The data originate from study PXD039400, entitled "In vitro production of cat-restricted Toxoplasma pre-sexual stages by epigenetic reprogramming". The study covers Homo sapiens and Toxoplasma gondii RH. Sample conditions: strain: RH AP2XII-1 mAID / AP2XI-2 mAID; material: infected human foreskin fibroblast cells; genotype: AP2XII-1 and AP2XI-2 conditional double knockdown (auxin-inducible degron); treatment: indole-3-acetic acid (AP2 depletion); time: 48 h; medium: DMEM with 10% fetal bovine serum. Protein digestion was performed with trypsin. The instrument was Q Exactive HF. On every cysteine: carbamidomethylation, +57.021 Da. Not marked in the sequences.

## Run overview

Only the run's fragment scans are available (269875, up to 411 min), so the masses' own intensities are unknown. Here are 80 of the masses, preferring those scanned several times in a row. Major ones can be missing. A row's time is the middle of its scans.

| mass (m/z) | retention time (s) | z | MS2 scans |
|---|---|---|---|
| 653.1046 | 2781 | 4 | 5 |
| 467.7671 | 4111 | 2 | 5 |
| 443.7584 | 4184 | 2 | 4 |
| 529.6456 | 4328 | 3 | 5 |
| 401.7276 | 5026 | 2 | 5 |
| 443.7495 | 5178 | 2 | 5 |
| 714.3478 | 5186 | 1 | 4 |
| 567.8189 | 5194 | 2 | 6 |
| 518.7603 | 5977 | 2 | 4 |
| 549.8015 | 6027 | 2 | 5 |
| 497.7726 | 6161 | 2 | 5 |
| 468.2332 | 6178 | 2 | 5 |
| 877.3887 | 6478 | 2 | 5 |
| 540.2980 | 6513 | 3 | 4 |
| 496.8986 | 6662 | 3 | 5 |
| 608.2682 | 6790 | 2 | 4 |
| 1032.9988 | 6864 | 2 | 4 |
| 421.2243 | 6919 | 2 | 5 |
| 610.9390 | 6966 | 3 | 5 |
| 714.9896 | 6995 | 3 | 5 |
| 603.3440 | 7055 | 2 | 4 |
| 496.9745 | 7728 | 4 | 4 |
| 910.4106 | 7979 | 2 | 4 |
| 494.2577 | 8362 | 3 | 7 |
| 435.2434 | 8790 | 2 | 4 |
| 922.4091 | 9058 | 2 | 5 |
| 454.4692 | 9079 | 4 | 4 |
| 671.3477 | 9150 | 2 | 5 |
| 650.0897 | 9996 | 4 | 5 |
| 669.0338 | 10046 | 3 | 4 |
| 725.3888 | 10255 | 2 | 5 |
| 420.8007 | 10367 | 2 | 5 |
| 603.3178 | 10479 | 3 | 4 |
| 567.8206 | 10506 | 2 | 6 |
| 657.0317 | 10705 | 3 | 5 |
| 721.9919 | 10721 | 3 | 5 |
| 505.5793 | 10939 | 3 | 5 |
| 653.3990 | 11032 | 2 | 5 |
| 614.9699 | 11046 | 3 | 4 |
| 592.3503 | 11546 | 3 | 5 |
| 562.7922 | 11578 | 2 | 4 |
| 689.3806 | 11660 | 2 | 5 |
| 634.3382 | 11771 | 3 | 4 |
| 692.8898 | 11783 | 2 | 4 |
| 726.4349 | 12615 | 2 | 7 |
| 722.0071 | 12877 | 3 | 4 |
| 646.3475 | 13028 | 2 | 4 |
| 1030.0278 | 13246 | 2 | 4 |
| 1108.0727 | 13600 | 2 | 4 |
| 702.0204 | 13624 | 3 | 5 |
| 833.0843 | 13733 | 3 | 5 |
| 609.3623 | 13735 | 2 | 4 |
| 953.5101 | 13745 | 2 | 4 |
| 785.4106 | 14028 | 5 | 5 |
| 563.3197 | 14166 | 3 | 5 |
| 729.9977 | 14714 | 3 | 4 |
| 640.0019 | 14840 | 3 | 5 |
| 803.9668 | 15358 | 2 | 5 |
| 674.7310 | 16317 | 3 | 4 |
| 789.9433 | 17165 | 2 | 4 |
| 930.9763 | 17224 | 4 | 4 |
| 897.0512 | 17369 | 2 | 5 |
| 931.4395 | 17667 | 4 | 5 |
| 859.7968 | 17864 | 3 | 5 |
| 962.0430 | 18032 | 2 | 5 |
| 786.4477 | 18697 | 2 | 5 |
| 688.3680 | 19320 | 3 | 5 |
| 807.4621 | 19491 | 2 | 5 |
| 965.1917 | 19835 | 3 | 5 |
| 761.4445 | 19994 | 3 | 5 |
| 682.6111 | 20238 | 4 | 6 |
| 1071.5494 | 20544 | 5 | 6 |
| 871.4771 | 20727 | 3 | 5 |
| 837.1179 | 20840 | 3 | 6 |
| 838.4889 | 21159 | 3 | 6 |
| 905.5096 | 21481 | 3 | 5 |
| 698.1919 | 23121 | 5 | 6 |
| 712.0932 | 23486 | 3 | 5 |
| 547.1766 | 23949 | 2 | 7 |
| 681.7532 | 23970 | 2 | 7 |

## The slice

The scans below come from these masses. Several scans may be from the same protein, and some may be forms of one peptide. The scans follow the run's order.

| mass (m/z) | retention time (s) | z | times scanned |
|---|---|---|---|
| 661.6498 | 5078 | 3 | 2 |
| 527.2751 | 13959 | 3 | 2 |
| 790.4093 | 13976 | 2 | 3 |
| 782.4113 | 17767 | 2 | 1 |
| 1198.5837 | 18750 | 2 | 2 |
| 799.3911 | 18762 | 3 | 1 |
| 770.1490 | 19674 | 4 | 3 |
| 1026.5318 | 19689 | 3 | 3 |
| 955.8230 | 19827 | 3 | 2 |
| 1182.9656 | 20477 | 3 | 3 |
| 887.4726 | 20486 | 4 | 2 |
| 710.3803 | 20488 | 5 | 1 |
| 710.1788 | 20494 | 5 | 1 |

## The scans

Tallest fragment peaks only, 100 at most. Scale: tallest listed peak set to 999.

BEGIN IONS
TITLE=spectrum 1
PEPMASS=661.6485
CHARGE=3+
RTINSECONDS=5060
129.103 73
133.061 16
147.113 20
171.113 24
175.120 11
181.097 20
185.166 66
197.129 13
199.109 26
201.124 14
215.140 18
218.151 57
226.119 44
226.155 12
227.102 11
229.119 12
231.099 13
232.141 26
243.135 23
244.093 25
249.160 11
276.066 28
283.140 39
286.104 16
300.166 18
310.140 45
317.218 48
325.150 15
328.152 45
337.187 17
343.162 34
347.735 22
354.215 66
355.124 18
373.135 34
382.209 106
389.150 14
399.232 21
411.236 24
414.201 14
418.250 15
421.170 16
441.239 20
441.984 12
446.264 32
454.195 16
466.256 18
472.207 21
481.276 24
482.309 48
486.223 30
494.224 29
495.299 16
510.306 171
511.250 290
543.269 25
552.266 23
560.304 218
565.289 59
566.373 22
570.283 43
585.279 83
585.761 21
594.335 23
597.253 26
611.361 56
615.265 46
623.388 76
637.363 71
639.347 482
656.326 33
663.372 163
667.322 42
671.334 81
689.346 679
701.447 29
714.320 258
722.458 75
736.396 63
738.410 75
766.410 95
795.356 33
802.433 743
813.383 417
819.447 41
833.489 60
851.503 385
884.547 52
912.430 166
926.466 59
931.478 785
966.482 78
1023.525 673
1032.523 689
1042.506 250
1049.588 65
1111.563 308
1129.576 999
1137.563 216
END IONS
What each peak is:
175.120: y(1)
232.141: y(2)
276.066: b(2)
585.279: y(5)
714.320: y(6)
813.383: y(7)
926.466: y(8)
1023.525: y(9)
1137.563: y(10)
What it could be:
1. DCTQIEVNPLVETHDGR (near certain, 99%)
Protein: Succinate--CoA ligase [ADP-forming] subunit beta, mitochondrial (BN1205_093800, A0A0F7V455, Toxoplasma gondii)
Looks chimeric with: IVKPQGVEPTEIENEVAK, 3+, precursor 660.70. Ions: y(1) 147.113, y(2) 218.151, y(3) 317.218, y(4) 446.264, y(5) 560.304, b(6) 623.388, y(6) 689.346, b(7) 722.458, y(7) 802.433, b(8) 851.503, y(8) 931.478, y(9) 1032.523, y(10) 1129.576

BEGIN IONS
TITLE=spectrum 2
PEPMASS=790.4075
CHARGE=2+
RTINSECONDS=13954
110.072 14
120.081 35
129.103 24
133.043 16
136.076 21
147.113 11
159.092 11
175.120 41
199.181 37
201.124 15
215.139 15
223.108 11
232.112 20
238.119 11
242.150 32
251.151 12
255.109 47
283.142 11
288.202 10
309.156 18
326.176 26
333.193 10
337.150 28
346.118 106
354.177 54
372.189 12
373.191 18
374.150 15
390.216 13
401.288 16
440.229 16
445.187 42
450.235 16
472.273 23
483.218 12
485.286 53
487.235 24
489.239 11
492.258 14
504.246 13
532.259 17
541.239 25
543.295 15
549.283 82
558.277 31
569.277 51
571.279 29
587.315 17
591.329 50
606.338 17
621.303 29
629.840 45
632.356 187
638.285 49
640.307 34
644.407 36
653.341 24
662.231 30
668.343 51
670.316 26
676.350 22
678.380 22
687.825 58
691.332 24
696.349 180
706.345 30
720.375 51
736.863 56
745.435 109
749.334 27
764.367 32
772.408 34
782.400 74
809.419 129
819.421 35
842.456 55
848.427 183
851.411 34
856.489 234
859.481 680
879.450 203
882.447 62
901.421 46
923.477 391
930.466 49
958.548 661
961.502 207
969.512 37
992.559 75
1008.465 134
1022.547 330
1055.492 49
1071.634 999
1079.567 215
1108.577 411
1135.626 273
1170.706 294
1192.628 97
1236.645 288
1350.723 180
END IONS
What each peak is:
120.081: F immonium
133.043: C(cam) immonium
175.120: y(1)
346.118: b(3)
445.187: b(4)
485.286: y(5)-CH4SO
492.258: y(4)
532.259: y(5)-NH3
541.239: b(5)-NH3
549.283: y(5)
558.277: b(5)
632.356: y(6)-CH4SO
640.307: b(6)-NH3
696.349: y(6)
745.435: y(7)-CH4SO
859.481: y(8)-CH4SO
923.477: y(8)
958.548: y(9)-CH4SO
1022.547: y(9)
1071.634: y(10)-CH4SO
1135.626: y(10)
1170.706: y(11)-CH4SO
What it could be:
1. ANCVLVNIFGGIM[Oxidation]R (near certain, 99%)
Protein: Succinate--CoA ligase [ADP-forming] subunit beta, mitochondrial (BN1205_093800, A0A0F7V455, Toxoplasma gondii)

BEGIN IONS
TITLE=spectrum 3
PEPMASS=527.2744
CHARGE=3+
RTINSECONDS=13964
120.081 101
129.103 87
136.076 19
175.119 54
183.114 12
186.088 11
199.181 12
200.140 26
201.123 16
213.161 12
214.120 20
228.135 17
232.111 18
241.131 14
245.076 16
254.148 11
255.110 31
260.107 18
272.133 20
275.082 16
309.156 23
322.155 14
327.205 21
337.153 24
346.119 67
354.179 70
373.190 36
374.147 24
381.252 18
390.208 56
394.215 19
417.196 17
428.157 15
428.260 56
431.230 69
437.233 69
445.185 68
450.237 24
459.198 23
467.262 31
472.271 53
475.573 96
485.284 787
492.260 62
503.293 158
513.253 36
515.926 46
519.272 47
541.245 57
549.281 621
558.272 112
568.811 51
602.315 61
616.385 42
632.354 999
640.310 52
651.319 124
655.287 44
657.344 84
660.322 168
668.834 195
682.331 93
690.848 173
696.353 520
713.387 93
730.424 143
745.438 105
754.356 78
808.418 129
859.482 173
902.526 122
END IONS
The same neutral mass as scan 2, in a different charge state and at about the same time. The peaks in common include that scan's b(3), b(4), b(5), y(1), y(4), y(5) and y(6).
What each peak is:
120.081: F immonium
175.119: y(1)
186.088: b(2)
228.135: int GGI
322.155: y(2)
327.205: int LVN
346.119: b(3)
373.190: int CVL
374.147: int NCV
428.157: b(4)-NH3
428.260: y(4)-CH4SO
445.185: b(4)
485.284: y(5)-CH4SO
492.260: y(4)
541.245: b(5)-NH3
549.281: y(5)
558.272: b(5)
632.354: y(6)-CH4SO
640.310: b(6)-NH3
657.344: b(6)
696.353: y(6)
745.438: y(7)-CH4SO
754.356: b(7)-NH3
859.482: y(8)-CH4SO
What it could be:
1. ANCVLVNIFGGIM[Oxidation]R (near certain, 99%)
Protein: Succinate--CoA ligase [ADP-forming] subunit beta, mitochondrial (BN1205_093800, A0A0F7V455, Toxoplasma gondii)

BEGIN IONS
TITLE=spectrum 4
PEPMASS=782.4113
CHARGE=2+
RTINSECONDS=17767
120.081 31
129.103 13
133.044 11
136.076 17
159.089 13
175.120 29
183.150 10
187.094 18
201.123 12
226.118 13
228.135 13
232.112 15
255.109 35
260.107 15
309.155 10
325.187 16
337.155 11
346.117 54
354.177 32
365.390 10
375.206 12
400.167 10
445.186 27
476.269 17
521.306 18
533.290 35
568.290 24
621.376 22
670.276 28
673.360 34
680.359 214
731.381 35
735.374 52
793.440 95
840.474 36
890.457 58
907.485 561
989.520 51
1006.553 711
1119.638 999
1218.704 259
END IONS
Against scan 2, the neutral mass is about 15.99 Da lighter. Shared peaks include that scan's b(3), b(4) and y(1). Moved by the same mass: scan 2's y(4) to 476.269, y(5) to 533.290, y(6) to 680.359, y(8) to 907.485, y(9) to 1006.553.
What each peak is:
120.081: F immonium
133.044: C(cam) immonium
175.120: y(1)
228.135: int NI
232.112: int CV-CO
260.107: int CV
346.117: b(3)
375.206: int NIF
445.186: b(4)
476.269: y(4)
533.290: y(5)
680.359: y(6)
793.440: y(7)
890.457: y(8)-NH3
907.485: y(8)
989.520: y(9)-NH3
1006.553: y(9)
1119.638: y(10)
1218.704: y(11)
What it could be:
1. ANCVLVNIFGGIMR (near certain, 99%)
Protein: Succinate--CoA ligase [ADP-forming] subunit beta, mitochondrial (BN1205_093800, A0A0F7V455, Toxoplasma gondii)

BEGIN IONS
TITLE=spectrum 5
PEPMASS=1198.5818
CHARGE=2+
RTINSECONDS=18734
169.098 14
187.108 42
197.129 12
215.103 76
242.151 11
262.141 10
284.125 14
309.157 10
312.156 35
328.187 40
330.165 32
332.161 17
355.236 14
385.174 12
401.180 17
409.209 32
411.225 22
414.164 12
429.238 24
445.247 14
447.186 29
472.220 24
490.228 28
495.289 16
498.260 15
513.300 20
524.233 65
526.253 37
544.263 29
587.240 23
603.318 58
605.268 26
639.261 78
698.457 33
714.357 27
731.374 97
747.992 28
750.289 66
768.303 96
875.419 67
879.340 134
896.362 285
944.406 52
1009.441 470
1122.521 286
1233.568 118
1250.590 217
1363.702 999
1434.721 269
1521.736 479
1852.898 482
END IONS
What each peak is:
169.098: int PA
187.108: a(2)
215.103: b(2)
242.151: int LQ
262.141: y(2)
284.125: int DPA
312.156: int LTD-H2O
328.187: b(3)
330.165: int LTD
332.161: int PAY
355.236: int LQL
385.174: int TDPA
409.209: y(3)
411.225: b(4)-H2O
429.238: b(4)
447.186: int DPAY
490.228: int PAYSA
524.233: y(4)
526.253: b(5)-H2O
544.263: b(5)
603.318: int PAYSAL
639.261: y(5)
750.289: y(6)-H2O
768.303: y(6)
875.419: b(8)
879.340: y(7)-NH3
896.362: y(7)
1009.441: y(8)
1122.521: y(9)
1233.568: y(10)-NH3
1250.590: y(10)
1434.721: y(12)
1521.736: y(13)
1852.898: y(16)
What it could be:
1. DVLTDPAYSALQLLQEDDFDK (near certain, 99%)
Protein: Succinate--CoA ligase [ADP-forming] subunit beta, mitochondrial (BN1205_093800, A0A0F7V455, Toxoplasma gondii)

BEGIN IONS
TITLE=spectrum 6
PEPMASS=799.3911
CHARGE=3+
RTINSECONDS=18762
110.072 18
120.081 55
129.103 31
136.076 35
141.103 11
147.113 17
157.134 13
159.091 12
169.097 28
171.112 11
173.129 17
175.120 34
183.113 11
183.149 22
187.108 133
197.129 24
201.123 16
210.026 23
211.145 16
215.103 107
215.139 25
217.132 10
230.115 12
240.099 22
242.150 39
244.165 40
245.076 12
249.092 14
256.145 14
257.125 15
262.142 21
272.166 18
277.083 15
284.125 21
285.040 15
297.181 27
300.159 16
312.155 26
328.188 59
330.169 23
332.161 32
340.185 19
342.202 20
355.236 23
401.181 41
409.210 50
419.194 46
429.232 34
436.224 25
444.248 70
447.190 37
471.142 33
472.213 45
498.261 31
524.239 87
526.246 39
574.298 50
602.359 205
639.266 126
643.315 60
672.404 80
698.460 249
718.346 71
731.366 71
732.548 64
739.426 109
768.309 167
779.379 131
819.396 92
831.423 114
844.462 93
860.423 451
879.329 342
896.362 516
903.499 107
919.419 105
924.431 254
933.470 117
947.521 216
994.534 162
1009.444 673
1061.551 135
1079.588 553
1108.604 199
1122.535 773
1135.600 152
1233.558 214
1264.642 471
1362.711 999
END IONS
The same neutral mass as scan 5, in a different charge state and at about the same time. Shared peaks include that scan's y(2), y(3), y(4), y(5), y(6), y(7), y(8) and y(9).
What each peak is:
120.081: F immonium
129.103: y(1)-H2O
136.076: Y immonium
147.113: y(1)
187.108: a(2)
215.103: b(2)
262.142: y(2)
284.125: int DPA
312.155: int LTD-H2O
328.188: b(3)
330.169: int LTD
332.161: int PAY
355.236: int LQL
409.210: y(3)
419.194: int PAYS
429.232: b(4)
447.190: int DPAY
524.239: y(4)
526.246: b(5)-H2O
639.266: y(5)
768.309: y(6)
879.329: y(7)-NH3
896.362: y(7)
1009.444: y(8)
1122.535: y(9)
1233.558: y(10)-NH3
What it could be:
1. DVLTDPAYSALQLLQEDDFDK (near certain, 99%)
Protein: Succinate--CoA ligase [ADP-forming] subunit beta, mitochondrial (BN1205_093800, A0A0F7V455, Toxoplasma gondii)

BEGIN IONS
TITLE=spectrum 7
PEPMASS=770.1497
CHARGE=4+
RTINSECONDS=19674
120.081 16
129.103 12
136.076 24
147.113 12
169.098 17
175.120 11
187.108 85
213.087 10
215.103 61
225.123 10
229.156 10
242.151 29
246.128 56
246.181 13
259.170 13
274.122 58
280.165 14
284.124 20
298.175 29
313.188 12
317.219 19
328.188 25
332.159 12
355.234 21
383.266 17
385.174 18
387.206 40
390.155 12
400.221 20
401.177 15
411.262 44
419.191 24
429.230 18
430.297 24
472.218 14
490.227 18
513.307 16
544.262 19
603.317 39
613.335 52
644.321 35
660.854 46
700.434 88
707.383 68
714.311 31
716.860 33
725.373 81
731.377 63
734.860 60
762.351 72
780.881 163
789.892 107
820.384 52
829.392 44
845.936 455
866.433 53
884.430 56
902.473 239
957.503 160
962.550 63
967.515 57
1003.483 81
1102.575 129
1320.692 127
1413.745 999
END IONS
Against scan 6, this peptide measures about 681.42 Da heavier. The peaks in common include scan 6's b(2), b(3), b(4) and y(1). Moved by the same mass: scan 6's y(5) to 1320.692 (y(12) here).
What each peak is:
120.081: F immonium
129.103: y(1)-H2O
136.076: Y immonium
147.113: y(1)
187.108: a(2)
215.103: b(2)
229.156: y(2)-NH3
246.181: y(2)
284.124: int DPA
313.188: int ALQ
317.219: y(3)
328.188: b(3)
332.159: int PAY
355.234: int LQL
385.174: int TDPA
400.221: int SALQ
419.191: int PAYS
429.230: b(4)
430.297: y(4)
490.227: int PAYSA
544.262: b(5)
603.317: int PAYSAL
660.854: y(12)(2+)
700.434: y(7)
716.860: y(13)-NH3(2+)
725.373: y(13)(2+)
780.881: y(14)-NH3(2+)
845.936: y(15)(2+)
902.473: y(16)(2+)
957.503: y(17)-H2O(2+)
1320.692: y(12)
What it could be:
1. DVLTDPAYSALQLLQEDDFDKAAQLAVK (very likely, 90%)
Protein: Succinate--CoA ligase [ADP-forming] subunit beta, mitochondrial (BN1205_093800, A0A0F7V455, Toxoplasma gondii)

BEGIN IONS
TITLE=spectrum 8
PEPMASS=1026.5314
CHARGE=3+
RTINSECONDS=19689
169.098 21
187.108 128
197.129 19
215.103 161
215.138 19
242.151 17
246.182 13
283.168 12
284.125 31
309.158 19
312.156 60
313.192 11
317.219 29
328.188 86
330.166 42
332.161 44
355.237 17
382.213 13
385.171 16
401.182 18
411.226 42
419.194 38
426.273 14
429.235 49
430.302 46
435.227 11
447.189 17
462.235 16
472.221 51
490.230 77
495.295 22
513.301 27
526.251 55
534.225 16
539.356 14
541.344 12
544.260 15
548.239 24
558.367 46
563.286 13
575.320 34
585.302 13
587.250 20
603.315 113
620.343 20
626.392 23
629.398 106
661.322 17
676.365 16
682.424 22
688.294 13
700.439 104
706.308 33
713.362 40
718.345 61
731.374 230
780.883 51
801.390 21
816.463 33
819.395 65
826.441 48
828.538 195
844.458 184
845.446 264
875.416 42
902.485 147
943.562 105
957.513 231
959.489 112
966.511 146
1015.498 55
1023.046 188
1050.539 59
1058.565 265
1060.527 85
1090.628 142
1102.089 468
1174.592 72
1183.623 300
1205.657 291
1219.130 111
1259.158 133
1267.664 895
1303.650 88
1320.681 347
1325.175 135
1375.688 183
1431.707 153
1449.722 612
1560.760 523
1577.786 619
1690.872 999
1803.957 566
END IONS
The same neutral mass as scan 7, at another charge and at about the same time. The peaks in common include that scan's b(4), b(5), y(2), y(3), y(4), y(7), y(12) and y(16)(2+).
What each peak is:
169.098: int PA
187.108: a(2)
197.129: int LT-H2O
215.103: b(2)
215.138: int LT
242.151: int LQ
246.182: y(2)
284.125: int DPA
312.156: int LTD-H2O
317.219: y(3)
328.188: b(3)
330.166: int LTD
332.161: int PAY
355.237: int LQL
385.171: int TDPA
411.226: b(4)-H2O
419.194: int PAYS
426.273: int ALQL
429.235: b(4)
430.302: y(4)
435.227: int YSAL
447.189: int DPAY
462.235: int FDKA
490.230: int PAYSA
526.251: b(5)-H2O
544.260: b(5)
558.367: y(5)
603.315: int PAYSAL
629.398: y(6)
700.439: y(7)
780.883: y(14)-NH3(2+)
828.538: y(8)
875.416: b(8)
902.485: y(16)(2+)
943.562: y(9)
957.513: y(17)-H2O(2+)
966.511: y(17)(2+)
1023.046: y(18)(2+)
1058.565: y(19)(2+)
1090.628: y(10)
1102.089: y(20)(2+)
1183.623: y(21)(2+)
1205.657: y(11)
1219.130: y(22)(2+)
1259.158: y(23)-NH3(2+)
1267.664: y(23)(2+)
1303.650: y(12)-NH3
1320.681: y(12)
1325.175: y(24)(2+)
1375.688: y(25)(2+)
1431.707: y(13)-H2O
1449.722: y(13)
1560.760: y(14)-NH3
1577.786: y(14)
1690.872: y(15)
1803.957: y(16)
What it could be:
1. DVLTDPAYSALQLLQEDDFDKAAQLAVK (near certain, 99%)
Protein: Succinate--CoA ligase [ADP-forming] subunit beta, mitochondrial (BN1205_093800, A0A0F7V455, Toxoplasma gondii)

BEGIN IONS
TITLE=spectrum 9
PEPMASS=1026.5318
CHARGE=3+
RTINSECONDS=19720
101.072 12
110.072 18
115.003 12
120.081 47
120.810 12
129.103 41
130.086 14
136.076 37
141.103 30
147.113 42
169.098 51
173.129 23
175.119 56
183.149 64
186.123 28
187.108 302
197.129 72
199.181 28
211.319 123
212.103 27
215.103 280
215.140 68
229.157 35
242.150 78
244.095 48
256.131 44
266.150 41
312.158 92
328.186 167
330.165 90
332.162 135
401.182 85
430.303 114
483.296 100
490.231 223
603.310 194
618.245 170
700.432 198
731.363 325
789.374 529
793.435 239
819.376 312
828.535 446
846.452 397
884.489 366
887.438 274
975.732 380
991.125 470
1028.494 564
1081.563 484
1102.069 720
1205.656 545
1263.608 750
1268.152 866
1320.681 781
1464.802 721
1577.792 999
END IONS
The same precursor as scan 8. The peaks in common include scan 8's b(2), b(3), y(4), y(7), y(8), y(11), y(12) and y(14).
What each peak is:
101.072: Q immonium
120.081: F immonium
129.103: y(1)-H2O
130.086: y(1)-NH3
136.076: Y immonium
147.113: y(1)
187.108: a(2)
215.103: b(2)
229.157: y(2)-NH3
312.158: int LTD-H2O
328.186: b(3)
330.165: int LTD
332.162: int PAY
430.303: y(4)
483.296: int QLLQ
490.231: int PAYSA
700.432: y(7)
828.535: y(8)
1205.656: y(11)
1320.681: y(12)
1577.792: y(14)
What it could be:
1. DVLTDPAYSALQLLQEDDFDKAAQLAVK (very likely, 90%)
Protein: Succinate--CoA ligase [ADP-forming] subunit beta, mitochondrial (BN1205_093800, A0A0F7V455, Toxoplasma gondii)

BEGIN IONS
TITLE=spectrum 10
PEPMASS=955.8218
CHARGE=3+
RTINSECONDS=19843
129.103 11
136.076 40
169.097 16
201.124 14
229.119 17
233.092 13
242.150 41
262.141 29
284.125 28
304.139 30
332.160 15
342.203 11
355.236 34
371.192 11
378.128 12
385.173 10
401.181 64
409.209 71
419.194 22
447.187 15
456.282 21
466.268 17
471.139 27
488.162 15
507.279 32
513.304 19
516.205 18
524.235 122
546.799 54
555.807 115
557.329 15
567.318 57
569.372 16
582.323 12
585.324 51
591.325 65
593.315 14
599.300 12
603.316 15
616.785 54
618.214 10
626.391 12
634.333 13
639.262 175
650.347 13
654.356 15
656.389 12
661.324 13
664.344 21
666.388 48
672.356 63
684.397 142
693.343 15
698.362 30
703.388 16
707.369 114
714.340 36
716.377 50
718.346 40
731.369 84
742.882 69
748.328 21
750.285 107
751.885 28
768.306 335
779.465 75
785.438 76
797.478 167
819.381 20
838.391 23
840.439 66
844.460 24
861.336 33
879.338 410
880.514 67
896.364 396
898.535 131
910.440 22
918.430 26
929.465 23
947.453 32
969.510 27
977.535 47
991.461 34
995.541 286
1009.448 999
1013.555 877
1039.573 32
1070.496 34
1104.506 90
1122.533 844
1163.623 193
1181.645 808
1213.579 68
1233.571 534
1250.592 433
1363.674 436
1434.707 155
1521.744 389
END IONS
Against scan 6, the neutral mass is about 469.29 Da heavier. Recurring here: scan 6's y(2), y(3), y(4), y(5), y(6), y(7), y(8) and y(9). Shifted by that mass: that scan's b(2) to 684.397 (b(6) here), b(3) to 797.478 (b(7) here).
What each peak is:
129.103: y(1)-H2O
136.076: Y immonium
169.097: int PA
201.124: a(2)
229.119: b(2)
242.150: int LQ
262.141: y(2)
284.125: int DPA
332.160: int PAY
342.203: b(3)
355.236: int LQL
371.192: int LQE
378.128: int DDF
385.173: int TDPA
409.209: y(3)
419.194: int PAYS
447.187: int DPAY
456.282: int VLKD
488.162: int QEDD
507.279: b(9)(2+)
524.235: y(4)
546.799: b(10)-H2O(2+)
555.807: b(10)(2+)
557.329: a(5)
567.318: b(5)-H2O
582.323: b(11)-H2O(2+)
585.324: b(5)
591.325: b(11)(2+)
603.316: int PAYSAL
639.262: y(5)
664.344: b(12)-NH3(2+)
666.388: b(6)-H2O
684.397: b(6)
707.369: b(13)-H2O(2+)
716.377: b(13)(2+)
742.882: b(14)-H2O(2+)
751.885: b(14)(2+)
768.306: y(6)
779.465: b(7)-H2O
797.478: b(7)
879.338: y(7)-NH3
880.514: b(8)-H2O
896.364: y(7)
995.541: b(9)-H2O
1009.448: y(8)
1013.555: b(9)
1122.533: y(9)
1163.623: b(11)-H2O
1181.645: b(11)
1233.571: y(10)-NH3
1250.592: y(10)
1363.674: y(11)
1434.707: y(12)
1521.744: y(13)
What it could be:
1. EVLKDVLTDPAYSALQLLQEDDFDK (near certain, 99%)
Protein: Succinate--CoA ligase [ADP-forming] subunit beta, mitochondrial (BN1205_093800, A0A0F7V455, Toxoplasma gondii)

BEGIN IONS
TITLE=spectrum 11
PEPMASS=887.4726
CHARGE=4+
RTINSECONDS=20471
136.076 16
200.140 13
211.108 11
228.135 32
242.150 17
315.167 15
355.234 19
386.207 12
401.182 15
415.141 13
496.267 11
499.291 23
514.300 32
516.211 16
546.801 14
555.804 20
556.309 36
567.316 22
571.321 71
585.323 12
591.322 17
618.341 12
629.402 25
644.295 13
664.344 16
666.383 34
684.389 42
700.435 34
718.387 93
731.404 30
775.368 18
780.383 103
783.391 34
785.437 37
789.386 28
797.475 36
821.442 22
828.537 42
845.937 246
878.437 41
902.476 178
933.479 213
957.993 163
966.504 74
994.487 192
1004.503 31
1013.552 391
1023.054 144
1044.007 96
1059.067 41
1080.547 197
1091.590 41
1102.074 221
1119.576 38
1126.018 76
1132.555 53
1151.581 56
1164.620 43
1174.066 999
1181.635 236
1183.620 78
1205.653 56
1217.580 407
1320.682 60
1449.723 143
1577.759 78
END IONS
Relative to scan 9, the neutral mass is about 469.29 Da heavier. Recurring here: that scan's y(7), y(8), y(11), y(12) and y(14). Moved by the same mass: that scan's b(2) to 684.389 (b(6) here), b(3) to 797.475 (b(7) here).
What each peak is:
136.076: Y immonium
200.140: int KA
211.108: b(2)-H2O
242.150: int LQ
315.167: int DKA
355.234: int LQL
546.801: b(10)-H2O(2+)
555.804: b(10)(2+)
567.316: b(5)-H2O
585.323: b(5)
591.322: b(11)(2+)
629.402: y(6)
664.344: b(12)-NH3(2+)
666.383: b(6)-H2O
684.389: b(6)
700.435: y(7)
780.383: y(14)-H2O(2+)
789.386: y(14)(2+)
797.475: b(7)
828.537: y(8)
845.937: y(15)(2+)
902.476: y(16)(2+)
957.993: y(17)-NH3(2+)
966.504: y(17)(2+)
1013.552: b(9)
1023.054: y(18)(2+)
1102.074: y(20)(2+)
1164.620: b(11)-NH3
1181.635: b(11)
1183.620: y(21)(2+)
1205.653: y(11)
1320.682: y(12)
1449.723: y(13)
1577.759: y(14)
What it could be:
1. EVLKDVLTDPAYSALQLLQEDDFDKAAQLAVK (near certain, 99%)
Protein: Succinate--CoA ligase [ADP-forming] subunit beta, mitochondrial (BN1205_093800, A0A0F7V455, Toxoplasma gondii)

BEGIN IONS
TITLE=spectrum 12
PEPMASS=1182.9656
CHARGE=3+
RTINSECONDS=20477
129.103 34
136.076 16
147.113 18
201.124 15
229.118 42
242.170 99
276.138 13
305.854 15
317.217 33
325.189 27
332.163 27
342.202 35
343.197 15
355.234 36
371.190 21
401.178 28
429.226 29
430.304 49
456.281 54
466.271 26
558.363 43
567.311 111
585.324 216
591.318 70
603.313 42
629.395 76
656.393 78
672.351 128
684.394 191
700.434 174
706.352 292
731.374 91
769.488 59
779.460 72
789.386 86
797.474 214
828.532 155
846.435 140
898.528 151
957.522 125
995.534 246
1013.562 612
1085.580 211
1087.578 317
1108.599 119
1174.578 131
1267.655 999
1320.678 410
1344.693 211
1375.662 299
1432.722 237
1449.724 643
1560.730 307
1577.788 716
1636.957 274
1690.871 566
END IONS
The same neutral mass as scan 11, at another charge and at about the same time. The peaks in common include scan 11's b(11)(2+), y(6), y(7), y(8), y(12), y(13), y(14) and y(14)(2+).
What each peak is:
129.103: y(1)-H2O
136.076: Y immonium
147.113: y(1)
201.124: a(2)
229.118: b(2)
317.217: y(3)
332.163: int PAY
342.202: b(3)
343.197: int KDV
355.234: int LQL
371.190: int LQE
430.304: y(4)
456.281: int VLKD
558.363: y(5)
567.311: b(5)-H2O
585.324: b(5)
591.318: b(11)(2+)
603.313: int PAYSAL
629.395: y(6)
656.393: a(6)
684.394: b(6)
700.434: y(7)
779.460: b(7)-H2O
789.386: y(14)(2+)
797.474: b(7)
828.532: y(8)
898.528: b(8)
995.534: b(9)-H2O
1013.562: b(9)
1267.655: y(23)(2+)
1320.678: y(12)
1344.693: b(12)
1432.722: y(13)-NH3
1449.724: y(13)
1560.730: y(14)-NH3
1577.788: y(14)
1690.871: y(15)
What it could be:
1. EVLKDVLTDPAYSALQLLQEDDFDKAAQLAVK (near certain, 99%)
Protein: Succinate--CoA ligase [ADP-forming] subunit beta, mitochondrial (BN1205_093800, A0A0F7V455, Toxoplasma gondii)

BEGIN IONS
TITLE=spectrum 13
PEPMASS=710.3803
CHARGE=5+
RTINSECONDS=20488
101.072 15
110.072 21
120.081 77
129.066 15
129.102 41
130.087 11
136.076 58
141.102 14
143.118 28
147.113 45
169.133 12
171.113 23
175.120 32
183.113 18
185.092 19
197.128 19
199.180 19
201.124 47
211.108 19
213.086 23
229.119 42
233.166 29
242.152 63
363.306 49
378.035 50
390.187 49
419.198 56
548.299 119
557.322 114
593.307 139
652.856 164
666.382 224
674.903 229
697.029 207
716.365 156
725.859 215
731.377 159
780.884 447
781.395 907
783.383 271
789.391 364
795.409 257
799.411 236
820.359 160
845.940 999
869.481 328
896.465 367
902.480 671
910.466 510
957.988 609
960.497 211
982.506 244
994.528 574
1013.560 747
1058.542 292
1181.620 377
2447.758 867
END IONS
What each peak is:
101.072: Q immonium
120.081: F immonium
129.102: y(1)-H2O
130.087: y(1)-NH3
136.076: Y immonium
143.118: int AV-CO
147.113: y(1)
171.113: int AV
185.092: int DP-CO
201.124: a(2)
211.108: b(2)-H2O
213.086: int DP
229.119: b(2)
242.152: int LQ
666.382: b(6)-H2O
716.365: b(13)(2+)
780.884: y(14)-NH3(2+)
789.391: y(14)(2+)
845.940: y(15)(2+)
902.480: y(16)(2+)
957.988: y(17)-NH3(2+)
1013.560: b(9)
1181.620: b(11)
What it could be:
1. EVLKDVLTDPAYSALQLLQEDDFDKAAQLAVK via the M+1 peak (very likely, 90%)
Protein: Succinate--CoA ligase [ADP-forming] subunit beta, mitochondrial (BN1205_093800, A0A0F7V455, Toxoplasma gondii)

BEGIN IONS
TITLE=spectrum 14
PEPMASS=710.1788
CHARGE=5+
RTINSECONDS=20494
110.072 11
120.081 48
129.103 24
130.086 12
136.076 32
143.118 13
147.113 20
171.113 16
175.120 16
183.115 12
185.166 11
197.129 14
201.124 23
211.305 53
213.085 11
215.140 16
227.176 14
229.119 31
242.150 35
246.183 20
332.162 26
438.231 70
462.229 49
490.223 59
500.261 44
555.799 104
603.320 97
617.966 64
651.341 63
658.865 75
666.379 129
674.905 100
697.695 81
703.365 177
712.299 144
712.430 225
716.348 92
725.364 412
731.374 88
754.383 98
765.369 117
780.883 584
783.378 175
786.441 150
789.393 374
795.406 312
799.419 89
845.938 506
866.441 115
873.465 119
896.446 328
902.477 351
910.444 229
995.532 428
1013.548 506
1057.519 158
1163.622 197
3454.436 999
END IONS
Same neutral mass as scan 11, in a different charge state and at about the same time. The peaks in common include scan 11's b(9), b(10)(2+), y(14)(2+), y(15)(2+) and y(16)(2+).
What each peak is:
120.081: F immonium
129.103: y(1)-H2O
130.086: y(1)-NH3
136.076: Y immonium
143.118: int AV-CO
147.113: y(1)
171.113: int AV
197.129: int LT-H2O
201.124: a(2)
213.085: int DP
215.140: int LT
227.176: int LL
229.119: b(2)
242.150: int LQ
246.183: y(2)
332.162: int PAY
555.799: b(10)(2+)
603.320: y(11)(2+)
666.379: b(6)-H2O
716.348: y(13)-H2O(2+)
725.364: y(13)(2+)
780.883: y(14)-NH3(2+)
789.393: y(14)(2+)
799.419: b(15)-H2O(2+)
845.938: y(15)(2+)
902.477: y(16)(2+)
995.532: b(9)-H2O
1013.548: b(9)
1163.622: b(11)-H2O
What it could be:
1. EVLKDVLTDPAYSALQLLQEDDFDKAAQLAVK (very likely, 90%)
Protein: Succinate--CoA ligase [ADP-forming] subunit beta, mitochondrial (BN1205_093800, A0A0F7V455, Toxoplasma gondii)

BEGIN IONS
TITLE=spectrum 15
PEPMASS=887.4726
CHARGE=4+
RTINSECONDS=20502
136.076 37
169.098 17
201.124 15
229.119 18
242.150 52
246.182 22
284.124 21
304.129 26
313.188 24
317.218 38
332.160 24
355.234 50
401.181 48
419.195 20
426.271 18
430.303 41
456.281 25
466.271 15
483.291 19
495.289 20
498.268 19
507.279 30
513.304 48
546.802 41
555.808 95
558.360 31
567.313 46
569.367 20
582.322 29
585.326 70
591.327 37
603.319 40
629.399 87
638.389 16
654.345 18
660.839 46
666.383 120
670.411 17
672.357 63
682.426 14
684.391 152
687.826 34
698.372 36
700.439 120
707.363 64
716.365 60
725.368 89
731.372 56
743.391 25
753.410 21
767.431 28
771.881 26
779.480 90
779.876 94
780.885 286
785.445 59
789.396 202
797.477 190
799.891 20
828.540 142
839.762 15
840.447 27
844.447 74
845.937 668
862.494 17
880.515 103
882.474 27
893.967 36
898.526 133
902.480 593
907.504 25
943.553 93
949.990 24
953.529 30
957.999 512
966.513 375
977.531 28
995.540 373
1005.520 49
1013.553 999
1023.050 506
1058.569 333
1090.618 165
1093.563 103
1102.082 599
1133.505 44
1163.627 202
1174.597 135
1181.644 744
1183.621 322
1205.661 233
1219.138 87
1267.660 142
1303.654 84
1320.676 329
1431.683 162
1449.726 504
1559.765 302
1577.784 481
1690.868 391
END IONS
The same precursor as scan 11. Shared peaks include scan 11's y(14), y(14)(2+), y(15)(2+), y(16)(2+), y(17)(2+), y(18)(2+), y(20)(2+) and y(21)(2+).
What each peak is:
136.076: Y immonium
169.098: int PA
201.124: a(2)
229.119: b(2)
242.150: int LQ
246.182: y(2)
284.124: int DPA
313.188: int ALQ
317.218: y(3)
332.160: int PAY
355.234: int LQL
419.195: int PAYS
426.271: int ALQL
430.303: y(4)
456.281: int VLKD
483.291: int QLLQ
507.279: b(9)(2+)
546.802: b(10)-H2O(2+)
555.808: b(10)(2+)
558.360: y(5)
567.313: b(5)-H2O
582.322: b(11)-H2O(2+)
585.326: b(5)
591.327: b(11)(2+)
603.319: int PAYSAL
629.399: y(6)
660.839: y(12)(2+)
666.383: b(6)-H2O
684.391: b(6)
700.439: y(7)
707.363: b(13)-H2O(2+)
716.365: b(13)(2+)
725.368: y(13)(2+)
780.885: y(14)-NH3(2+)
789.396: y(14)(2+)
797.477: b(7)
828.540: y(8)
845.937: y(15)(2+)
880.515: b(8)-H2O
893.967: y(16)-NH3(2+)
898.526: b(8)
902.480: y(16)(2+)
943.553: y(9)
957.999: y(17)-NH3(2+)
966.513: y(17)(2+)
995.540: b(9)-H2O
1013.553: b(9)
1023.050: y(18)(2+)
1058.569: y(19)(2+)
1090.618: y(10)
1102.082: y(20)(2+)
1163.627: b(11)-H2O
1181.644: b(11)
1183.621: y(21)(2+)
1205.661: y(11)
1219.138: y(22)(2+)
1267.660: y(23)(2+)
1303.654: y(12)-NH3
1320.676: y(12)
1449.726: y(13)
1559.765: y(14)-H2O
1577.784: y(14)
1690.868: y(15)
What it could be:
1. EVLKDVLTDPAYSALQLLQEDDFDKAAQLAVK (near certain, 99%)
Protein: Succinate--CoA ligase [ADP-forming] subunit beta, mitochondrial (BN1205_093800, A0A0F7V455, Toxoplasma gondii)

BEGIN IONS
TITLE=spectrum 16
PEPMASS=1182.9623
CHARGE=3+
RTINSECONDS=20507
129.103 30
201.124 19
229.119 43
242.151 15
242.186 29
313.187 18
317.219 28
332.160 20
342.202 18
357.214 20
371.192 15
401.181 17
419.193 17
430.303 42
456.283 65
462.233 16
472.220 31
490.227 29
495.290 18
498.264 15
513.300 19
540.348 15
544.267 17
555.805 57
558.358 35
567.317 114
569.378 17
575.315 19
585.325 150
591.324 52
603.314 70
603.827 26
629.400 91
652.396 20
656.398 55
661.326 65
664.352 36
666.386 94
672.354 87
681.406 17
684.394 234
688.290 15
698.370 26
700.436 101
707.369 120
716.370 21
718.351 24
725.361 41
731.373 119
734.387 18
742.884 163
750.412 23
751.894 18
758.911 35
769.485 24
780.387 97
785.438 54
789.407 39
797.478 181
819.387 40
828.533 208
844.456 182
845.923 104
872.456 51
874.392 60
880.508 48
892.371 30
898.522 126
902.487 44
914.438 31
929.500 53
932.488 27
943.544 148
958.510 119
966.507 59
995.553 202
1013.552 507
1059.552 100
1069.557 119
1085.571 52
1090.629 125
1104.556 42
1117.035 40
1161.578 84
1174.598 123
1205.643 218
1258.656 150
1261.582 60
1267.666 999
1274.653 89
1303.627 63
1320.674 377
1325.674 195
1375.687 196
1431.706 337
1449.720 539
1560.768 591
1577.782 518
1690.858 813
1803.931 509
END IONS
Same neutral mass as scan 11, in a different charge state. Recurring here: that scan's y(8), y(11), y(12), y(13), y(14), y(15)(2+), y(16)(2+) and y(17)(2+).
What each peak is:
129.103: y(1)-H2O
201.124: a(2)
229.119: b(2)
242.151: int LQ
242.186: int LK
313.187: int ALQ
317.219: y(3)
332.160: int PAY
342.202: b(3)
357.214: int LKD
371.192: int LQE
419.193: int PAYS
430.303: y(4)
456.283: int VLKD
462.233: int FDKA
490.227: int PAYSA
555.805: b(10)(2+)
558.358: y(5)
567.317: b(5)-H2O
585.325: b(5)
591.324: b(11)(2+)
603.314: int PAYSAL
629.400: y(6)
656.398: a(6)
664.352: b(12)-NH3(2+)
666.386: b(6)-H2O
684.394: b(6)
700.436: y(7)
707.369: b(13)-H2O(2+)
716.370: b(13)(2+)
725.361: y(13)(2+)
742.884: b(14)-H2O(2+)
751.894: b(14)(2+)
769.485: a(7)
780.387: y(14)-H2O(2+)
789.407: y(14)(2+)
797.478: b(7)
828.533: y(8)
845.923: y(15)(2+)
872.456: b(16)(2+)
880.508: b(8)-H2O
898.522: b(8)
902.487: y(16)(2+)
943.544: y(9)
966.507: y(17)(2+)
995.553: b(9)-H2O
1013.552: b(9)
1090.629: y(10)
1174.598: y(21)-H2O(2+)
1205.643: y(11)
1258.656: y(23)-H2O(2+)
1267.666: y(23)(2+)
1320.674: y(12)
1375.687: y(25)(2+)
1431.706: y(13)-H2O
1449.720: y(13)
1560.768: y(14)-NH3
1577.782: y(14)
1690.858: y(15)
1803.931: y(16)
What it could be:
1. EVLKDVLTDPAYSALQLLQEDDFDKAAQLAVK (near certain, 99%)
Protein: Succinate--CoA ligase [ADP-forming] subunit beta, mitochondrial (BN1205_093800, A0A0F7V455, Toxoplasma gondii)

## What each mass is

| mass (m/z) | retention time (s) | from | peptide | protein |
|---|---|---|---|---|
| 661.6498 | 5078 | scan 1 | DCTQIEVNPLVETHDGR | Succinate--CoA ligase [ADP-forming] subunit beta, mitochondrial (A0A0F7V455) |
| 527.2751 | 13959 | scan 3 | ANCVLVNIFGGIM[Oxidation]R | Succinate--CoA ligase [ADP-forming] subunit beta, mitochondrial (A0A0F7V455) |
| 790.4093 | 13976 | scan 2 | ANCVLVNIFGGIM[Oxidation]R | Succinate--CoA ligase [ADP-forming] subunit beta, mitochondrial (A0A0F7V455) |
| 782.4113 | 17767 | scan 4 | ANCVLVNIFGGIMR | Succinate--CoA ligase [ADP-forming] subunit beta, mitochondrial (A0A0F7V455) |
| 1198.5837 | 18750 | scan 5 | DVLTDPAYSALQLLQEDDFDK | Succinate--CoA ligase [ADP-forming] subunit beta, mitochondrial (A0A0F7V455) |
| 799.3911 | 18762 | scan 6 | DVLTDPAYSALQLLQEDDFDK | Succinate--CoA ligase [ADP-forming] subunit beta, mitochondrial (A0A0F7V455) |
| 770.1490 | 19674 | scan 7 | DVLTDPAYSALQLLQEDDFDKAAQLAVK | Succinate--CoA ligase [ADP-forming] subunit beta, mitochondrial (A0A0F7V455) |
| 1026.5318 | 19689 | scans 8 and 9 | DVLTDPAYSALQLLQEDDFDKAAQLAVK | Succinate--CoA ligase [ADP-forming] subunit beta, mitochondrial (A0A0F7V455) |
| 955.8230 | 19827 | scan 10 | EVLKDVLTDPAYSALQLLQEDDFDK | Succinate--CoA ligase [ADP-forming] subunit beta, mitochondrial (A0A0F7V455) |
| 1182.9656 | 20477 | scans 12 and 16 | EVLKDVLTDPAYSALQLLQEDDFDKAAQLAVK | Succinate--CoA ligase [ADP-forming] subunit beta, mitochondrial (A0A0F7V455) |
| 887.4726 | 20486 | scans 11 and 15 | EVLKDVLTDPAYSALQLLQEDDFDKAAQLAVK | Succinate--CoA ligase [ADP-forming] subunit beta, mitochondrial (A0A0F7V455) |
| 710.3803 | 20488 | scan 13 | EVLKDVLTDPAYSALQLLQEDDFDKAAQLAVK via the M+1 peak | Succinate--CoA ligase [ADP-forming] subunit beta, mitochondrial (A0A0F7V455) |
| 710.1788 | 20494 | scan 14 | EVLKDVLTDPAYSALQLLQEDDFDKAAQLAVK | Succinate--CoA ligase [ADP-forming] subunit beta, mitochondrial (A0A0F7V455) |

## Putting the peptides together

- Scans 1, 2, 3, 4, 5, 6, 7, 8, 9, 10, 11, 12, 13, 14, 15 and 16: 6 peptides of Succinate--CoA ligase [ADP-forming] subunit beta, mitochondrial (BN1205_093800, A0A0F7V455, Toxoplasma gondii). These scans cover residues 280-296, 399-412 and 447-478 of its 498 residues.